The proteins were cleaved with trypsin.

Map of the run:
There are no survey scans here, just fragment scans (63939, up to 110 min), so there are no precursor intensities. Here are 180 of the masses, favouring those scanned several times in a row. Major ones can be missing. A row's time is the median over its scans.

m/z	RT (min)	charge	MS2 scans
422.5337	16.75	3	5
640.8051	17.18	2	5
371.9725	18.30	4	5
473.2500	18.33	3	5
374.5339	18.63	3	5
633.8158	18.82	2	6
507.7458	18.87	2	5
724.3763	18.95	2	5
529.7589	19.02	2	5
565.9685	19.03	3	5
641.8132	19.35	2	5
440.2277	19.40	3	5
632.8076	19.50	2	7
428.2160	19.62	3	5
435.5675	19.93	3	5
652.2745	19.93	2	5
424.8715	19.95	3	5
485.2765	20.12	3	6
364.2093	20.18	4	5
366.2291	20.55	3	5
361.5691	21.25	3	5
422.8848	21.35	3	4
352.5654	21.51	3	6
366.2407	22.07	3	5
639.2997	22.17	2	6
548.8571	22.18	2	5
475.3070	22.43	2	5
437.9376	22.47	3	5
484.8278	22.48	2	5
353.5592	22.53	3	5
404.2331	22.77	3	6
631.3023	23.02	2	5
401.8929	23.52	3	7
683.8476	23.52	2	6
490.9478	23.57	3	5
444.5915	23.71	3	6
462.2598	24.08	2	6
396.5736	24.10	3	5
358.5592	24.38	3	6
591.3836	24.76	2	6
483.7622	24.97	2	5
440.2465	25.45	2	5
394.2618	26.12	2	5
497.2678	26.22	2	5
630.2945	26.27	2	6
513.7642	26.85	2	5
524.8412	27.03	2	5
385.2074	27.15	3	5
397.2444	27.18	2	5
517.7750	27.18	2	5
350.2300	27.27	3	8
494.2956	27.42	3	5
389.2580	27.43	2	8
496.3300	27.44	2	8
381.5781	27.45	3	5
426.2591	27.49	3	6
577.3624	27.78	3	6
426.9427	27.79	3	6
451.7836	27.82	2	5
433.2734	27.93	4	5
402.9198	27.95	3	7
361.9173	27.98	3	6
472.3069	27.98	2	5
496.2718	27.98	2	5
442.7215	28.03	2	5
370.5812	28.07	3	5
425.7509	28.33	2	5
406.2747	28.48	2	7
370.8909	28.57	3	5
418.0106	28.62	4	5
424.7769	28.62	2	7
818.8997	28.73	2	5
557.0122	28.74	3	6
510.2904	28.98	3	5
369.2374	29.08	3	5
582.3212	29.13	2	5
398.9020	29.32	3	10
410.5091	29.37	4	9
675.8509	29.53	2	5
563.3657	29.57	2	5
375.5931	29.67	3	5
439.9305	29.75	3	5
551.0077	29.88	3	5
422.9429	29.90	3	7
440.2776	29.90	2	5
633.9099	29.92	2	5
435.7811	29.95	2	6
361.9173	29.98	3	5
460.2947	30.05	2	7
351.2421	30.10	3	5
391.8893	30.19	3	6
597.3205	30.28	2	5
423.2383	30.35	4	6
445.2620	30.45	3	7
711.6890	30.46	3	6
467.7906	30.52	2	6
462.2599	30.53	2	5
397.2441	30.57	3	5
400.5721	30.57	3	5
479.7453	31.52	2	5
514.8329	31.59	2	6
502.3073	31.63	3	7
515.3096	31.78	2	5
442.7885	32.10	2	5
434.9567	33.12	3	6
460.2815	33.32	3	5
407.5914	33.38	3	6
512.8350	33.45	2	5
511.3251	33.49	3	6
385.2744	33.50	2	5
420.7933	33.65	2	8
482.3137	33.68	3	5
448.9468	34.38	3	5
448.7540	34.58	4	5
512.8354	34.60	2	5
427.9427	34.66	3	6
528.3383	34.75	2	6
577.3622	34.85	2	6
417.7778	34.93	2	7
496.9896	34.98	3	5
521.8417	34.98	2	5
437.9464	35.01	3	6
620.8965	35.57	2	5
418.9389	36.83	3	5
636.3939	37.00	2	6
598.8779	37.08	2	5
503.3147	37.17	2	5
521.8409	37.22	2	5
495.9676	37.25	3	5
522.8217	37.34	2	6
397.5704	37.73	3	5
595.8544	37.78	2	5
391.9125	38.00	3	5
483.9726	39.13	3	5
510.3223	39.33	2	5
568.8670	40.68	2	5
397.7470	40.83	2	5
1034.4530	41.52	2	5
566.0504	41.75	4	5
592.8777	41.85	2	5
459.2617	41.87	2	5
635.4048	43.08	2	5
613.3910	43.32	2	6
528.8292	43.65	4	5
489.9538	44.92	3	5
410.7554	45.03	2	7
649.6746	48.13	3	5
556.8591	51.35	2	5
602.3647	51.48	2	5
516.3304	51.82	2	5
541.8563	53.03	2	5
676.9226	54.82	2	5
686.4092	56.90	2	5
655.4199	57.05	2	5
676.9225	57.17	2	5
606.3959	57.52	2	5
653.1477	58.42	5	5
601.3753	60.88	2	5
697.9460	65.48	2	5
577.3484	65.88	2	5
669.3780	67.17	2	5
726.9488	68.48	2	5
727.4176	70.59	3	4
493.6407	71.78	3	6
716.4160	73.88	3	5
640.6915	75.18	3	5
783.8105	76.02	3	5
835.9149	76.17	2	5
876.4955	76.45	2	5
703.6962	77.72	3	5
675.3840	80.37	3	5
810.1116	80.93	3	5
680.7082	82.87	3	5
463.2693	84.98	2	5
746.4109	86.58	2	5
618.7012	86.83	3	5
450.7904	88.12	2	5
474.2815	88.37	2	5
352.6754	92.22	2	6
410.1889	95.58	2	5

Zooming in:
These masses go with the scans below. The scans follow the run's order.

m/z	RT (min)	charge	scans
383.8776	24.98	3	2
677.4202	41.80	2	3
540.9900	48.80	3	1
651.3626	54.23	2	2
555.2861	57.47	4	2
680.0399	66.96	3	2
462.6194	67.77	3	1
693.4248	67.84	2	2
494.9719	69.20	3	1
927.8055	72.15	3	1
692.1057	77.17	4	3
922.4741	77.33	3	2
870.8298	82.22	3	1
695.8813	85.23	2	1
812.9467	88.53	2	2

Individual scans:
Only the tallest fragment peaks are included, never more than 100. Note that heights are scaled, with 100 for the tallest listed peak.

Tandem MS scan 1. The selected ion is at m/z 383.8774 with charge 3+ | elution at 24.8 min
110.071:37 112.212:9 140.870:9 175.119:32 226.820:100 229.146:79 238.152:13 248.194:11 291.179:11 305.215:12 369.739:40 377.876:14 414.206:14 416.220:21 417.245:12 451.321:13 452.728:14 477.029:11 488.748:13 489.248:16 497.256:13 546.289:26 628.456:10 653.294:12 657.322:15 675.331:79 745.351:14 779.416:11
Top hit: no peptide assigned

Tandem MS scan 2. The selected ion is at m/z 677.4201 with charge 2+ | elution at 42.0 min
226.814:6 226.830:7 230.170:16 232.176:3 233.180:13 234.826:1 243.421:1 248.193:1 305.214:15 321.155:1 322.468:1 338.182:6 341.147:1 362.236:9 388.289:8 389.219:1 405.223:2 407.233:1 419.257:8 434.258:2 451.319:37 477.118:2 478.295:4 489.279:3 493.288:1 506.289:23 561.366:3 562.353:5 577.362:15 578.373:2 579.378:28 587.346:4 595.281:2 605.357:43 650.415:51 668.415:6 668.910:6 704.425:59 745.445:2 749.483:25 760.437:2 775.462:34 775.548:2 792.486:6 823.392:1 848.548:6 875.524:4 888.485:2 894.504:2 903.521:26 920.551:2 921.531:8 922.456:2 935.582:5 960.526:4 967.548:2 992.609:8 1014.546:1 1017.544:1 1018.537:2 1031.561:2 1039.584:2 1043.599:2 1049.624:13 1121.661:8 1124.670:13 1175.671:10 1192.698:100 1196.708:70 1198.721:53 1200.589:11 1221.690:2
Top hit: [TMTpro]-GGSVVAQK[TMTpro] [very high]
Interpreted peaks: y1 at 451.32; y2 at 579.38; y3 at 650.42; y4 at 749.48; y5 at 848.55; y6 at 935.58; y7 at 992.61; b1 at 362.24; b2 at 419.26; b3 at 506.29; b4 at 605.36; b5 at 704.43; b6 at 775.46; b7 at 903.52; y2-H2O at 561.37; y2-NH3 at 562.35; b4-H2O at 587.35; a3 at 478.30; a4 at 577.36; a7 at 875.52; precursor-H2O 2+ at 668.42; precursor-NH3 2+ at 668.91; tag ion at 305.21
Likely interfering peptide: [TMTpro]-EVVEQEYR/2 at m/z 678.36, with y2 at 338.18; y4 at 595.28; y6 at 823.39; y7 at 922.46; b6 at 1018.54

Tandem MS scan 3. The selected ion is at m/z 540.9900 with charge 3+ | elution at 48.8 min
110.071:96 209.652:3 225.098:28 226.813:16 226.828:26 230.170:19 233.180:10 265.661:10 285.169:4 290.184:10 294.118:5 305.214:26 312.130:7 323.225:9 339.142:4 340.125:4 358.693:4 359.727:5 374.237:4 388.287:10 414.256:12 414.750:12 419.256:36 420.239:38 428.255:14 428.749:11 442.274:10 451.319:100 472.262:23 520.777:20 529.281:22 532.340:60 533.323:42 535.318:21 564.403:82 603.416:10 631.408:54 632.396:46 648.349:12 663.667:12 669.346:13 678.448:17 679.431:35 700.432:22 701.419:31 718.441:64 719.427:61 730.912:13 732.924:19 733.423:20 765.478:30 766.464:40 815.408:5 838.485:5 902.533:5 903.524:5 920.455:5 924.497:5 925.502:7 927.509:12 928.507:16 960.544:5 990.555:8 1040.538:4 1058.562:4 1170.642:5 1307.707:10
Top hit: [TMTpro]-NLVSHSN[Deamidated]IK[TMTpro] [high]
Interpreted peaks: y1 at 451.32; y2 at 564.40; y3 at 679.43; y4 at 766.46; y5 at 903.52; y6 at 990.56; b1 at 419.26; b2 at 532.34; b3 at 631.41; b4 at 718.44; b5 2+ at 428.26; b7 2+ at 529.28; b8 at 1170.64; b4-H2O at 700.43; b4-NH3 at 701.42; b6-NH3 at 925.50; b7-NH3 at 1040.54; a3 at 603.42; precursor-NH3 3+ at 535.32; int(SH) at 225.10; int(SHS-H2O) at 294.12; int(SHS) at 312.13; int(HSN[Deamidated]) at 340.13; imm. H at 110.07; tag ion at 305.21

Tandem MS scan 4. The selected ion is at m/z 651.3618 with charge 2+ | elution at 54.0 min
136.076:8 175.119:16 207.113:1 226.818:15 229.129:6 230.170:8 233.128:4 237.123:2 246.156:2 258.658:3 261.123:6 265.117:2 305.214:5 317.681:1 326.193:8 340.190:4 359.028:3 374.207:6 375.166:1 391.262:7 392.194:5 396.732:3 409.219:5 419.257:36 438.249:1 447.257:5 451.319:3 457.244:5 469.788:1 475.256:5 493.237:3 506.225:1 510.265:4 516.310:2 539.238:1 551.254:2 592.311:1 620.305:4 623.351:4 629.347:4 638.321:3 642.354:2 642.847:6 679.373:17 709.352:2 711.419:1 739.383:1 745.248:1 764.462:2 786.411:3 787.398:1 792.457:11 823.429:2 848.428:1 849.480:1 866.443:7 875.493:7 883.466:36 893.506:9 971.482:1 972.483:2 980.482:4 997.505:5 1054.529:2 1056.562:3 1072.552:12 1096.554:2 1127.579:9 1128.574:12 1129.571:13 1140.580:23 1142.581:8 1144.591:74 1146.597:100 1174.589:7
Top hit: [TMTpro]-NPYLTYAR [very high]
Interpreted peaks: y1 at 175.12; y2 at 246.16; y3 at 409.22; y4 at 510.27; y5 at 623.35; y6 at 786.41; y7 at 883.47; b1 at 419.26; b2 at 516.31; b3 at 679.37; b4 at 792.46; b5 at 893.51; b6 at 1056.56; y2-NH3 at 229.13; y3-NH3 at 392.19; y4-NH3 at 493.24; y7-NH3 at 866.44; b5-H2O at 875.49; a1 at 391.26; a4 at 764.46; precursor-H2O 2+ at 642.35; precursor-NH3 2+ at 642.85; int(PYL) at 374.21; int(PYLT) at 475.26; int(PYLTY) at 638.32; int(PYLTYA) at 709.35; imm. Y at 136.08; tag ion at 305.21

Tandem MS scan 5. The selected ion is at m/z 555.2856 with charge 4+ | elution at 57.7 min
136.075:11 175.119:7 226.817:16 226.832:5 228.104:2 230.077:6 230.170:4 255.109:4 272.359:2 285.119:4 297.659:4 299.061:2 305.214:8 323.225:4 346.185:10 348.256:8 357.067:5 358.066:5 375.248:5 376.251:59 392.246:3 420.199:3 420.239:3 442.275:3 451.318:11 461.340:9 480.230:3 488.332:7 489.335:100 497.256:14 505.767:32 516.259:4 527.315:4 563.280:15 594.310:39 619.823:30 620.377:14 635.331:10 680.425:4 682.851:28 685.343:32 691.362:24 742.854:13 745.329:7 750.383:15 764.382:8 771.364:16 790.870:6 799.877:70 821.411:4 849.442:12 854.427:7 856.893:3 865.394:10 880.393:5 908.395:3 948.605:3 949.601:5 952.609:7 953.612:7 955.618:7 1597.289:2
Top hit: [TMTpro]-ALMGGDMIDRYPPGGHAR [very high]
Interpreted peaks: y1 at 175.12; y5 at 497.26; y6 at 594.31; y6 2+ at 297.66; y7 at 691.36; y7 2+ at 346.19; y8 at 854.43; y9 2+ at 505.77; y10 2+ at 563.28; y11 2+ at 619.82; y12 2+ at 685.34; y13 2+ at 742.85; y14 2+ at 771.36; y15 2+ at 799.88; y16 2+ at 865.39; b1 at 376.25; b2 at 489.34; b3 at 620.38; b6 at 849.44; b10 2+ at 682.85; b11 2+ at 764.38; y5-NH3 at 480.23; y15-H2O 2+ at 790.87; a1 at 348.26; a2 at 461.34; int(GGD) at 230.08; int(PGGHA) at 420.20; int(MIDR) at 516.26; imm. Y at 136.08; tag ion at 305.21

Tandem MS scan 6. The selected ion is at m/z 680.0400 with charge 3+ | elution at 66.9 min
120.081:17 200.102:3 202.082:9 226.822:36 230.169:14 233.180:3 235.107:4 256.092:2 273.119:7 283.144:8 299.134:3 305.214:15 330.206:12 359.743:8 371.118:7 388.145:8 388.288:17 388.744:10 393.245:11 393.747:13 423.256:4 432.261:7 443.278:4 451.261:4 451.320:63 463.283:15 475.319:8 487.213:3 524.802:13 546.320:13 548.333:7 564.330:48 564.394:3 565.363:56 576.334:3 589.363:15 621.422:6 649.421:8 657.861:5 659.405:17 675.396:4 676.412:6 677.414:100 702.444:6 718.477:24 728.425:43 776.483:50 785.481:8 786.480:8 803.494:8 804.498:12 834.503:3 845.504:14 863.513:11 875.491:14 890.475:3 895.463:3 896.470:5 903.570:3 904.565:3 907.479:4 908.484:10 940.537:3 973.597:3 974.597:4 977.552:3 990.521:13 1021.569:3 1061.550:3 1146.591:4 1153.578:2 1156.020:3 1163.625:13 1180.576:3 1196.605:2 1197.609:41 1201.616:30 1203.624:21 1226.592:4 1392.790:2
Top hit: [TMTpro]-SATLVSNADFYNK[TMTpro] [very high]
Interpreted peaks: y1 at 451.32; y2 at 565.36; y3 at 728.43; y4 at 875.49; y5 at 990.52; y6 at 1061.55; b2 at 463.28; b3 at 564.33; b4 at 677.41; b5 at 776.48; b6 at 863.51; b7 at 977.55; b9 at 1163.63; y2-NH3 at 548.33; b3-H2O at 546.32; b4-H2O at 659.41; b6-H2O at 845.50; b9-NH3 at 1146.59; a4 at 649.42; int(SN) at 202.08; int(SNA) at 273.12; int(SNAD) at 388.15; imm. F at 120.08; tag ion at 305.21
Likely interfering peptide: [TMTpro]-AVNLTVAQTDPGIK[TMTpro]/3 at m/z 679.07, with b2 at 475.32; b3 at 589.36; y3 at 621.42; b4 at 702.44; y4 at 718.48; b5 at 803.49; b7 at 973.60

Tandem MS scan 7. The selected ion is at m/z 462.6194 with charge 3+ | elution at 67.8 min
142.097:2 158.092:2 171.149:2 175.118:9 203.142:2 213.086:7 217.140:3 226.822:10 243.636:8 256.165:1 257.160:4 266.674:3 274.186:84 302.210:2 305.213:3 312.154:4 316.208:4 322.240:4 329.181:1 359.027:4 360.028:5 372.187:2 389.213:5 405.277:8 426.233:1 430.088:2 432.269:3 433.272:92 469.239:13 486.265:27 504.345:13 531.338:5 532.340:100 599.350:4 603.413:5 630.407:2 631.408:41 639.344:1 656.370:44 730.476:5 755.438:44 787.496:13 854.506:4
Top hit: [TMTpro]-QVVVGLPDVR [very high]
Interpreted peaks: y1 at 175.12; y2 at 274.19; y3 at 389.21; y4 at 486.27; y4 2+ at 243.64; y5 at 599.35; y6 at 656.37; y7 at 755.44; y8 at 854.51; b1 at 433.27; b2 at 532.34; b3 at 631.41; b4 at 730.48; b5 at 787.50; y1-NH3 at 158.09; y2-NH3 at 257.16; y3-NH3 at 372.19; y4-NH3 at 469.24; y6-NH3 at 639.34; a1 at 405.28; a2 at 504.35; a3 at 603.41; int(PD) at 213.09; int(VVG) at 256.17; int(PDV) at 312.15; tag ion at 305.21

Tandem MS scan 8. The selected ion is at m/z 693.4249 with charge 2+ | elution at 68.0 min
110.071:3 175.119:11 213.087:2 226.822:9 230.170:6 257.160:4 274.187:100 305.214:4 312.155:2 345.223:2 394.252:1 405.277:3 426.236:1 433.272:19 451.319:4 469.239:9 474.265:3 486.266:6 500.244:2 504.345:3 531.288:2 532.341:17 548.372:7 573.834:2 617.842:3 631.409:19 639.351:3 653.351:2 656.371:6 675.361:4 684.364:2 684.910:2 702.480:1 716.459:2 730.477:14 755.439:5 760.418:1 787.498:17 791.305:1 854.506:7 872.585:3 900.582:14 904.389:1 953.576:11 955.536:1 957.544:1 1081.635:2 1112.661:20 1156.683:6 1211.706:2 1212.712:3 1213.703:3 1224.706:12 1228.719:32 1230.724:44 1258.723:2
Same neutral mass as scan 7, at another charge and at about the same time. The peaks in common include that scan's b4, b5, y1, y2, y4, y6, y7 and y8.
Top hit: [TMTpro]-QVVVGLPDVR [very high]
Interpreted peaks: y1 at 175.12; y2 at 274.19; y4 at 486.27; y6 at 656.37; y7 at 755.44; y8 at 854.51; y9 at 953.58; b1 at 433.27; b2 at 532.34; b3 at 631.41; b4 at 730.48; b5 at 787.50; b6 at 900.58; b8 at 1112.66; y2-NH3 at 257.16; y4-NH3 at 469.24; y6-NH3 at 639.35; a1 at 405.28; a2 at 504.35; a4 at 702.48; a6 at 872.59; precursor-NH3 2+ at 684.91; int(PD) at 213.09; int(PDV) at 312.16; tag ion at 305.21

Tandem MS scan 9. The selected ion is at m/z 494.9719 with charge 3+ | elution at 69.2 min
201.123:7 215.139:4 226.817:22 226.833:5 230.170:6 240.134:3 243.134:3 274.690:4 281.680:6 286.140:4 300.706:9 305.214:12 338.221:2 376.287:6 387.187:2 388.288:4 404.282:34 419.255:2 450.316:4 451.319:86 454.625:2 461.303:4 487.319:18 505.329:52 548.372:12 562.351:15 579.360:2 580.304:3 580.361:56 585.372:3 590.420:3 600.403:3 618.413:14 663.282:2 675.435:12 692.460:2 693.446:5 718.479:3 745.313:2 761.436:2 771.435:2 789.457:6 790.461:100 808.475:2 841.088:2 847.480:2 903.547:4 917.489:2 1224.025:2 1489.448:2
Top hit: [TMTpro]-VTLGDLEK[TMTpro] [very high]
Interpreted peaks: y1 at 451.32; y2 at 580.36; y3 at 693.45; y4 at 808.48; b1 at 404.28; b2 at 505.33; b3 at 618.41; b4 at 675.44; b5 at 790.46; b6 at 903.55; y2-H2O at 562.35; y2-H2O 2+ at 281.68; y3-H2O 2+ at 338.22; y5-H2O at 847.48; b2-H2O at 487.32; b3-H2O at 600.40; a1 at 376.29; a3 at 590.42; int(TL) at 215.14; int(LE) at 243.13; int(LGD) at 286.14; int(TLGD) at 387.19; tag ion at 305.21

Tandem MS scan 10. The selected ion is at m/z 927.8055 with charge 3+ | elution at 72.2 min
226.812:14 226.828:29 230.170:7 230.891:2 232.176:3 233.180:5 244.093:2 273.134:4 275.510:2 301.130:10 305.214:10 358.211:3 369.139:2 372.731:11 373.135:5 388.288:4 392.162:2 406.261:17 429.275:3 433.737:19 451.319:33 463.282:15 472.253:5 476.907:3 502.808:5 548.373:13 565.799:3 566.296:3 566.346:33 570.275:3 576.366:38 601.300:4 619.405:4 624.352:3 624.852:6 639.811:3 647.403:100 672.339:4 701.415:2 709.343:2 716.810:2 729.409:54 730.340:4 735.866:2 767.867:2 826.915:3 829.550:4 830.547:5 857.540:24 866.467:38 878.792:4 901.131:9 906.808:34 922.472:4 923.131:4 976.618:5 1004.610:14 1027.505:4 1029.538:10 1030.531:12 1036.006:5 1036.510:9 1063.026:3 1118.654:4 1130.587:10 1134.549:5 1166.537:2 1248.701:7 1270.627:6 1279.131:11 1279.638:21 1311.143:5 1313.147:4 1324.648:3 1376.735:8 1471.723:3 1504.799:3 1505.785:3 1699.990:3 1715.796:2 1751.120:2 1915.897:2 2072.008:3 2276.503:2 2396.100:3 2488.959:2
Top hit: [TMTpro]-TGIAPLFNEEQM[Oxidation]TYHYDK[TMTpro] [very high]
Interpreted peaks: y1 at 451.32; y2 at 566.35; y3 at 729.41; y4 at 866.47; y4 2+ at 433.74; y5 at 1029.54; y6 at 1130.59; y6 2+ at 565.80; y9 2+ at 767.87; b1 at 406.26; b2 at 463.28; b3 at 576.37; b4 at 647.40; b6 at 857.54; b7 at 1004.61; b8 at 1118.65; b10 at 1376.74; b11 at 1504.80; y9-CH4SO 2+ at 735.87; a3 at 548.37; a4 at 619.41; a6 at 829.55; a7 at 976.62; int(NE) at 244.09; int(YH-CO) at 273.13; int(YH) at 301.13; int(PLF) at 358.21; int(NEE) at 373.14; int(PLFN) at 472.25; int(PLFNE) at 601.30; int(PLFNEE) at 730.34; tag ion at 305.21; y6 2+ isotope at 566.30

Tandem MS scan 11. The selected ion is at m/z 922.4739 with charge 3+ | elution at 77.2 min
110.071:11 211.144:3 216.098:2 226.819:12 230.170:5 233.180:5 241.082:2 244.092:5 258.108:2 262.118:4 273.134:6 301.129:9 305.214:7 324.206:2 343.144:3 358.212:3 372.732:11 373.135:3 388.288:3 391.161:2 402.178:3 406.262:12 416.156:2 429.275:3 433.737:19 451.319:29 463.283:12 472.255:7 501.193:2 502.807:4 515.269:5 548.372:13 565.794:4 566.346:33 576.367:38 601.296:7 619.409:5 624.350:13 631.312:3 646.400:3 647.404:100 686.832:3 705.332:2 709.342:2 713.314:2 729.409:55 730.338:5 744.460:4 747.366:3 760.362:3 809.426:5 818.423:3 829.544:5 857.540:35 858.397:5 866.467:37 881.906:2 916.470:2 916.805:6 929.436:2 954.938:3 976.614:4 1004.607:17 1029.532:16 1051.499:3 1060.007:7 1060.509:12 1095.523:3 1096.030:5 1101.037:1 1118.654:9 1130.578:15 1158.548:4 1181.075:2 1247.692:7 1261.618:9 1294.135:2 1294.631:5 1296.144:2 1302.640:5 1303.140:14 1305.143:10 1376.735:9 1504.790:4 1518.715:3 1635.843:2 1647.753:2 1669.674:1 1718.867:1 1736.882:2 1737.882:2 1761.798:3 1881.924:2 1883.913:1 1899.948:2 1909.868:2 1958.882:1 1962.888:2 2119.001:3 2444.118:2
Compared with scan 10, the neutral mass is about 15.99 Da lighter. Shared peaks include scan 10's y1, y2, y3, y4, y4 2+, y5, y6 and y6 2+.
Top hit: [TMTpro]-TGIAPLFNEEQMTYHYDK[TMTpro] [very high]
Interpreted peaks: y1 at 451.32; y2 at 566.35; y3 at 729.41; y4 at 866.47; y4 2+ at 433.74; y5 at 1029.53; y5 2+ at 515.27; y6 at 1130.58; y6 2+ at 565.79; y7 at 1261.62; y7 2+ at 631.31; y9 at 1518.72; y10 at 1647.75; y11 at 1761.80; y12 2+ at 954.94; y14 at 2119.00; y14 2+ at 1060.01; y15 2+ at 1095.52; b1 at 406.26; b2 at 463.28; b3 at 576.37; b4 at 647.40; b5 at 744.46; b6 at 857.54; b7 at 1004.61; b8 at 1118.65; b9 at 1247.69; b10 at 1376.74; b11 at 1504.79; b12 at 1635.84; b13 at 1736.88; b14 at 1899.95; y8-NH3 2+ at 686.83; y14-NH3 2+ at 1051.50; b13-H2O at 1718.87; b14-H2O at 1881.92; a3 at 548.37; a4 at 619.41; a6 at 829.54; a7 at 976.61; precursor-H2O 3+ at 916.47; precursor-NH3 3+ at 916.81; int(PL) at 211.14; int(NE-CO) at 216.10; int(NE) at 244.09; int(EQ) at 258.11; int(FN) at 262.12; int(YH-CO) at 273.13; int(YH) at 301.13; int(PLF) at 358.21; int(NEE) at 373.14; int(FNE) at 391.16; int(TYH) at 402.18; int(HYD) at 416.16; int(PLFN) at 472.26; int(NEEQ) at 501.19; int(PLFNE) at 601.30; int(PLFNEE) at 730.34; imm. H at 110.07; tag ion at 305.21; y14 2+ isotope at 1060.51; y15 2+ isotope at 1096.03; b13 isotope at 1737.88

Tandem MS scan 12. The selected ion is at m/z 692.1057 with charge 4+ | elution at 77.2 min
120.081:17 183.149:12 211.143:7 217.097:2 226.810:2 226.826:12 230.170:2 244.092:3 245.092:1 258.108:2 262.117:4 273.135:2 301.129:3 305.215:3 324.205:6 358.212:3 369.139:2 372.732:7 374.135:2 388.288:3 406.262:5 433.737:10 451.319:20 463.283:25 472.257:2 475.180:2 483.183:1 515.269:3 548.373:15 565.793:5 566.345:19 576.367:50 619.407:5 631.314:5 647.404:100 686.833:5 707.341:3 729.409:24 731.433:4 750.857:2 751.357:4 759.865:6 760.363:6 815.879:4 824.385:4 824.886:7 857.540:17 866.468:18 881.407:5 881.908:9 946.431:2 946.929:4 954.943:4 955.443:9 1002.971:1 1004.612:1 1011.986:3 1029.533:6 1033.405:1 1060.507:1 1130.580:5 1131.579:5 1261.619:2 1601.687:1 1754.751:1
Same neutral mass as scan 11, in a different charge state and at about the same time. The peaks in common include that scan's y4 2+, y5, y5 2+, y6, y6 2+, y7, y7 2+ and y12 2+.
Top hit: [TMTpro]-TGIAPLFNEEQMTYHYDK[TMTpro] [very high]
Interpreted peaks: y1 at 451.32; y2 at 566.35; y3 at 729.41; y4 at 866.47; y4 2+ at 433.74; y5 at 1029.53; y5 2+ at 515.27; y6 at 1130.58; y6 2+ at 565.79; y7 at 1261.62; y7 2+ at 631.31; y9 2+ at 759.87; y10 2+ at 824.39; y11 2+ at 881.41; y12 2+ at 954.94; b1 at 406.26; b2 at 463.28; b3 at 576.37; b4 at 647.40; b6 at 857.54; b7 at 1004.61; y8-NH3 2+ at 686.83; y9-H2O 2+ at 750.86; y9-NH3 2+ at 751.36; y10-NH3 2+ at 815.88; y12-NH3 2+ at 946.43; y13-NH3 2+ at 1002.97; a3 at 548.37; a4 at 619.41; int(PL-CO) at 183.15; int(PL) at 211.14; int(NE) at 244.09; int(EQ) at 258.11; int(FN) at 262.12; int(YH-CO) at 273.14; int(YH) at 301.13; int(PLF) at 358.21; int(PLFN) at 472.26; imm. F at 120.08; tag ion at 305.22; y9 2+ isotope at 760.36; y10 2+ isotope at 824.89; y11 2+ isotope at 881.91; y12-NH3 2+ isotope at 946.93; y6 isotope at 1131.58

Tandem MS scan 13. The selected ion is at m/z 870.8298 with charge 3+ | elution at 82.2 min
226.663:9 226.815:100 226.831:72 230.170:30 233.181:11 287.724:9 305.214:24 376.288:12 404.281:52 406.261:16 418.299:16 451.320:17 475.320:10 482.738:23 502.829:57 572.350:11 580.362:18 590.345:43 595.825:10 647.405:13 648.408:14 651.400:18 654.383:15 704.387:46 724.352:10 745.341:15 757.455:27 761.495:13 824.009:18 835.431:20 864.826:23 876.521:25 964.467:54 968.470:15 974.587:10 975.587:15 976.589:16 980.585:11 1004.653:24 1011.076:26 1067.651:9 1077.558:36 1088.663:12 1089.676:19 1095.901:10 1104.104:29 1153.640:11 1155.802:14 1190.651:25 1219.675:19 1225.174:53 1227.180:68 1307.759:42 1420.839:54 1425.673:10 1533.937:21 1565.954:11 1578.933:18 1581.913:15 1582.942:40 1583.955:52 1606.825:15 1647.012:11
Top hit: [TMTpro]-VADNMELILSTDK[TMTpro]GQVIR [very high]
Interpreted peaks: y5 at 572.35; y6 at 1004.65; y6 2+ at 502.83; y9 at 1307.76; y9 2+ at 654.38; y10 at 1420.84; y11 at 1533.94; y12 at 1647.01; y12 2+ at 824.01; y15 2+ at 1011.08; y17 2+ at 1104.10; b1 at 404.28; b2 at 475.32; b3 at 590.35; b4 at 704.39; b5 at 835.43; b6 at 964.47; b7 at 1077.56; b8 at 1190.65; b12 at 1606.83; b16-NH3 2+ at 1153.64; a1 at 376.29; precursor-H2O 3+ at 864.83; tag ion at 305.21

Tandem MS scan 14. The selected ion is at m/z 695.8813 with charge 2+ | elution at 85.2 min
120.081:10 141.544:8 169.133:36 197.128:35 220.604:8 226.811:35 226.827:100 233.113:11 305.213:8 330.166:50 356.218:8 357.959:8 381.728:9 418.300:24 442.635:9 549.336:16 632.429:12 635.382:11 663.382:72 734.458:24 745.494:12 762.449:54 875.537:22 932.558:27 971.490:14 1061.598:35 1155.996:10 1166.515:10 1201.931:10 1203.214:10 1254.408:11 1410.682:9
Top hit: [TMTpro]-IMNVLGEPVD [very high]
Interpreted peaks: y2 at 233.11; y3 at 330.17; b1 at 418.30; b2 at 549.34; b3 at 663.38; b4 at 762.45; b5 at 875.54; b6 at 932.56; b7 at 1061.60; a3 at 635.38; a4 at 734.46; int(PV-CO) at 169.13; int(PV) at 197.13; tag ion at 305.21

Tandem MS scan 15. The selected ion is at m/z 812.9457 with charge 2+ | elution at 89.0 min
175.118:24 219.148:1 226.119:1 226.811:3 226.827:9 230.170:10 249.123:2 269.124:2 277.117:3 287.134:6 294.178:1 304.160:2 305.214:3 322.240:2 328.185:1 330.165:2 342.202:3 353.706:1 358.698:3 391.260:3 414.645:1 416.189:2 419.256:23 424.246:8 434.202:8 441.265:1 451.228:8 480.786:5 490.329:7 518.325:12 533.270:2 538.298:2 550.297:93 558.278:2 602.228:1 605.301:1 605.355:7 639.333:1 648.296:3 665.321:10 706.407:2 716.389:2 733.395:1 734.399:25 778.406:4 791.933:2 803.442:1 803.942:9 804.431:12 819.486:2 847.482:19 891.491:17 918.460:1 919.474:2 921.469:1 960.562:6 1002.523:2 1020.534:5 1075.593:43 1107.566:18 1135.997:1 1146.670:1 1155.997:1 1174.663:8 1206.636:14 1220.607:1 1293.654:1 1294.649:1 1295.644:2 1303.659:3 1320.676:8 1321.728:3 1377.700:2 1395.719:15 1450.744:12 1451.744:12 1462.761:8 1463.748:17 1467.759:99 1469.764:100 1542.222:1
Top hit: [TMTpro]-NVSELLDVFER [very high]
Interpreted peaks: y1 at 175.12; y2 at 304.16; y3 at 451.23; y4 at 550.30; y5 at 665.32; y6 at 778.41; y7 at 891.49; y8 at 1020.53; y9 at 1107.57; y10 at 1206.64; b1 at 419.26; b2 at 518.33; b3 at 605.36; b4 at 734.40; b5 at 847.48; b6 at 960.56; b7 at 1075.59; b8 at 1174.66; b9 at 1321.73; y2-NH3 at 287.13; y3-NH3 at 434.20; y4-NH3 at 533.27; y5-NH3 at 648.30; y8-H2O at 1002.52; b4-H2O at 716.39; a1 at 391.26; a2 at 490.33; a4 at 706.41; a5 at 819.49; a8 at 1146.67; precursor-H2O 2+ at 803.94; precursor-NH3 2+ at 804.43; int(FE-CO) at 249.12; int(FE) at 277.12; int(LDV) at 328.19; int(SEL) at 330.17; int(LLD) at 342.20; tag ion at 305.21

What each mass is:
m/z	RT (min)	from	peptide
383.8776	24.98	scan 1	unlabelled
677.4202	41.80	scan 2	[TMTpro]-GGSVVAQK[TMTpro]
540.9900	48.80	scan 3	[TMTpro]-NLVSHSN[Deamidated]IK[TMTpro]
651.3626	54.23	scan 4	[TMTpro]-NPYLTYAR
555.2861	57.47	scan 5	[TMTpro]-ALMGGDMIDRYPPGGHAR
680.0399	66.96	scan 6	[TMTpro]-SATLVSNADFYNK[TMTpro]
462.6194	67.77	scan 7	[TMTpro]-QVVVGLPDVR
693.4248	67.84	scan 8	[TMTpro]-QVVVGLPDVR
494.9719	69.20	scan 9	[TMTpro]-VTLGDLEK[TMTpro]
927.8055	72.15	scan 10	[TMTpro]-TGIAPLFNEEQM[Oxidation]TYHYDK[TMTpro]
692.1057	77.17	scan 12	[TMTpro]-TGIAPLFNEEQMTYHYDK[TMTpro]
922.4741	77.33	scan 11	[TMTpro]-TGIAPLFNEEQMTYHYDK[TMTpro]
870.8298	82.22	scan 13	[TMTpro]-VADNMELILSTDK[TMTpro]GQVIR
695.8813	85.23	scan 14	[TMTpro]-IMNVLGEPVD
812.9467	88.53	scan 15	[TMTpro]-NVSELLDVFER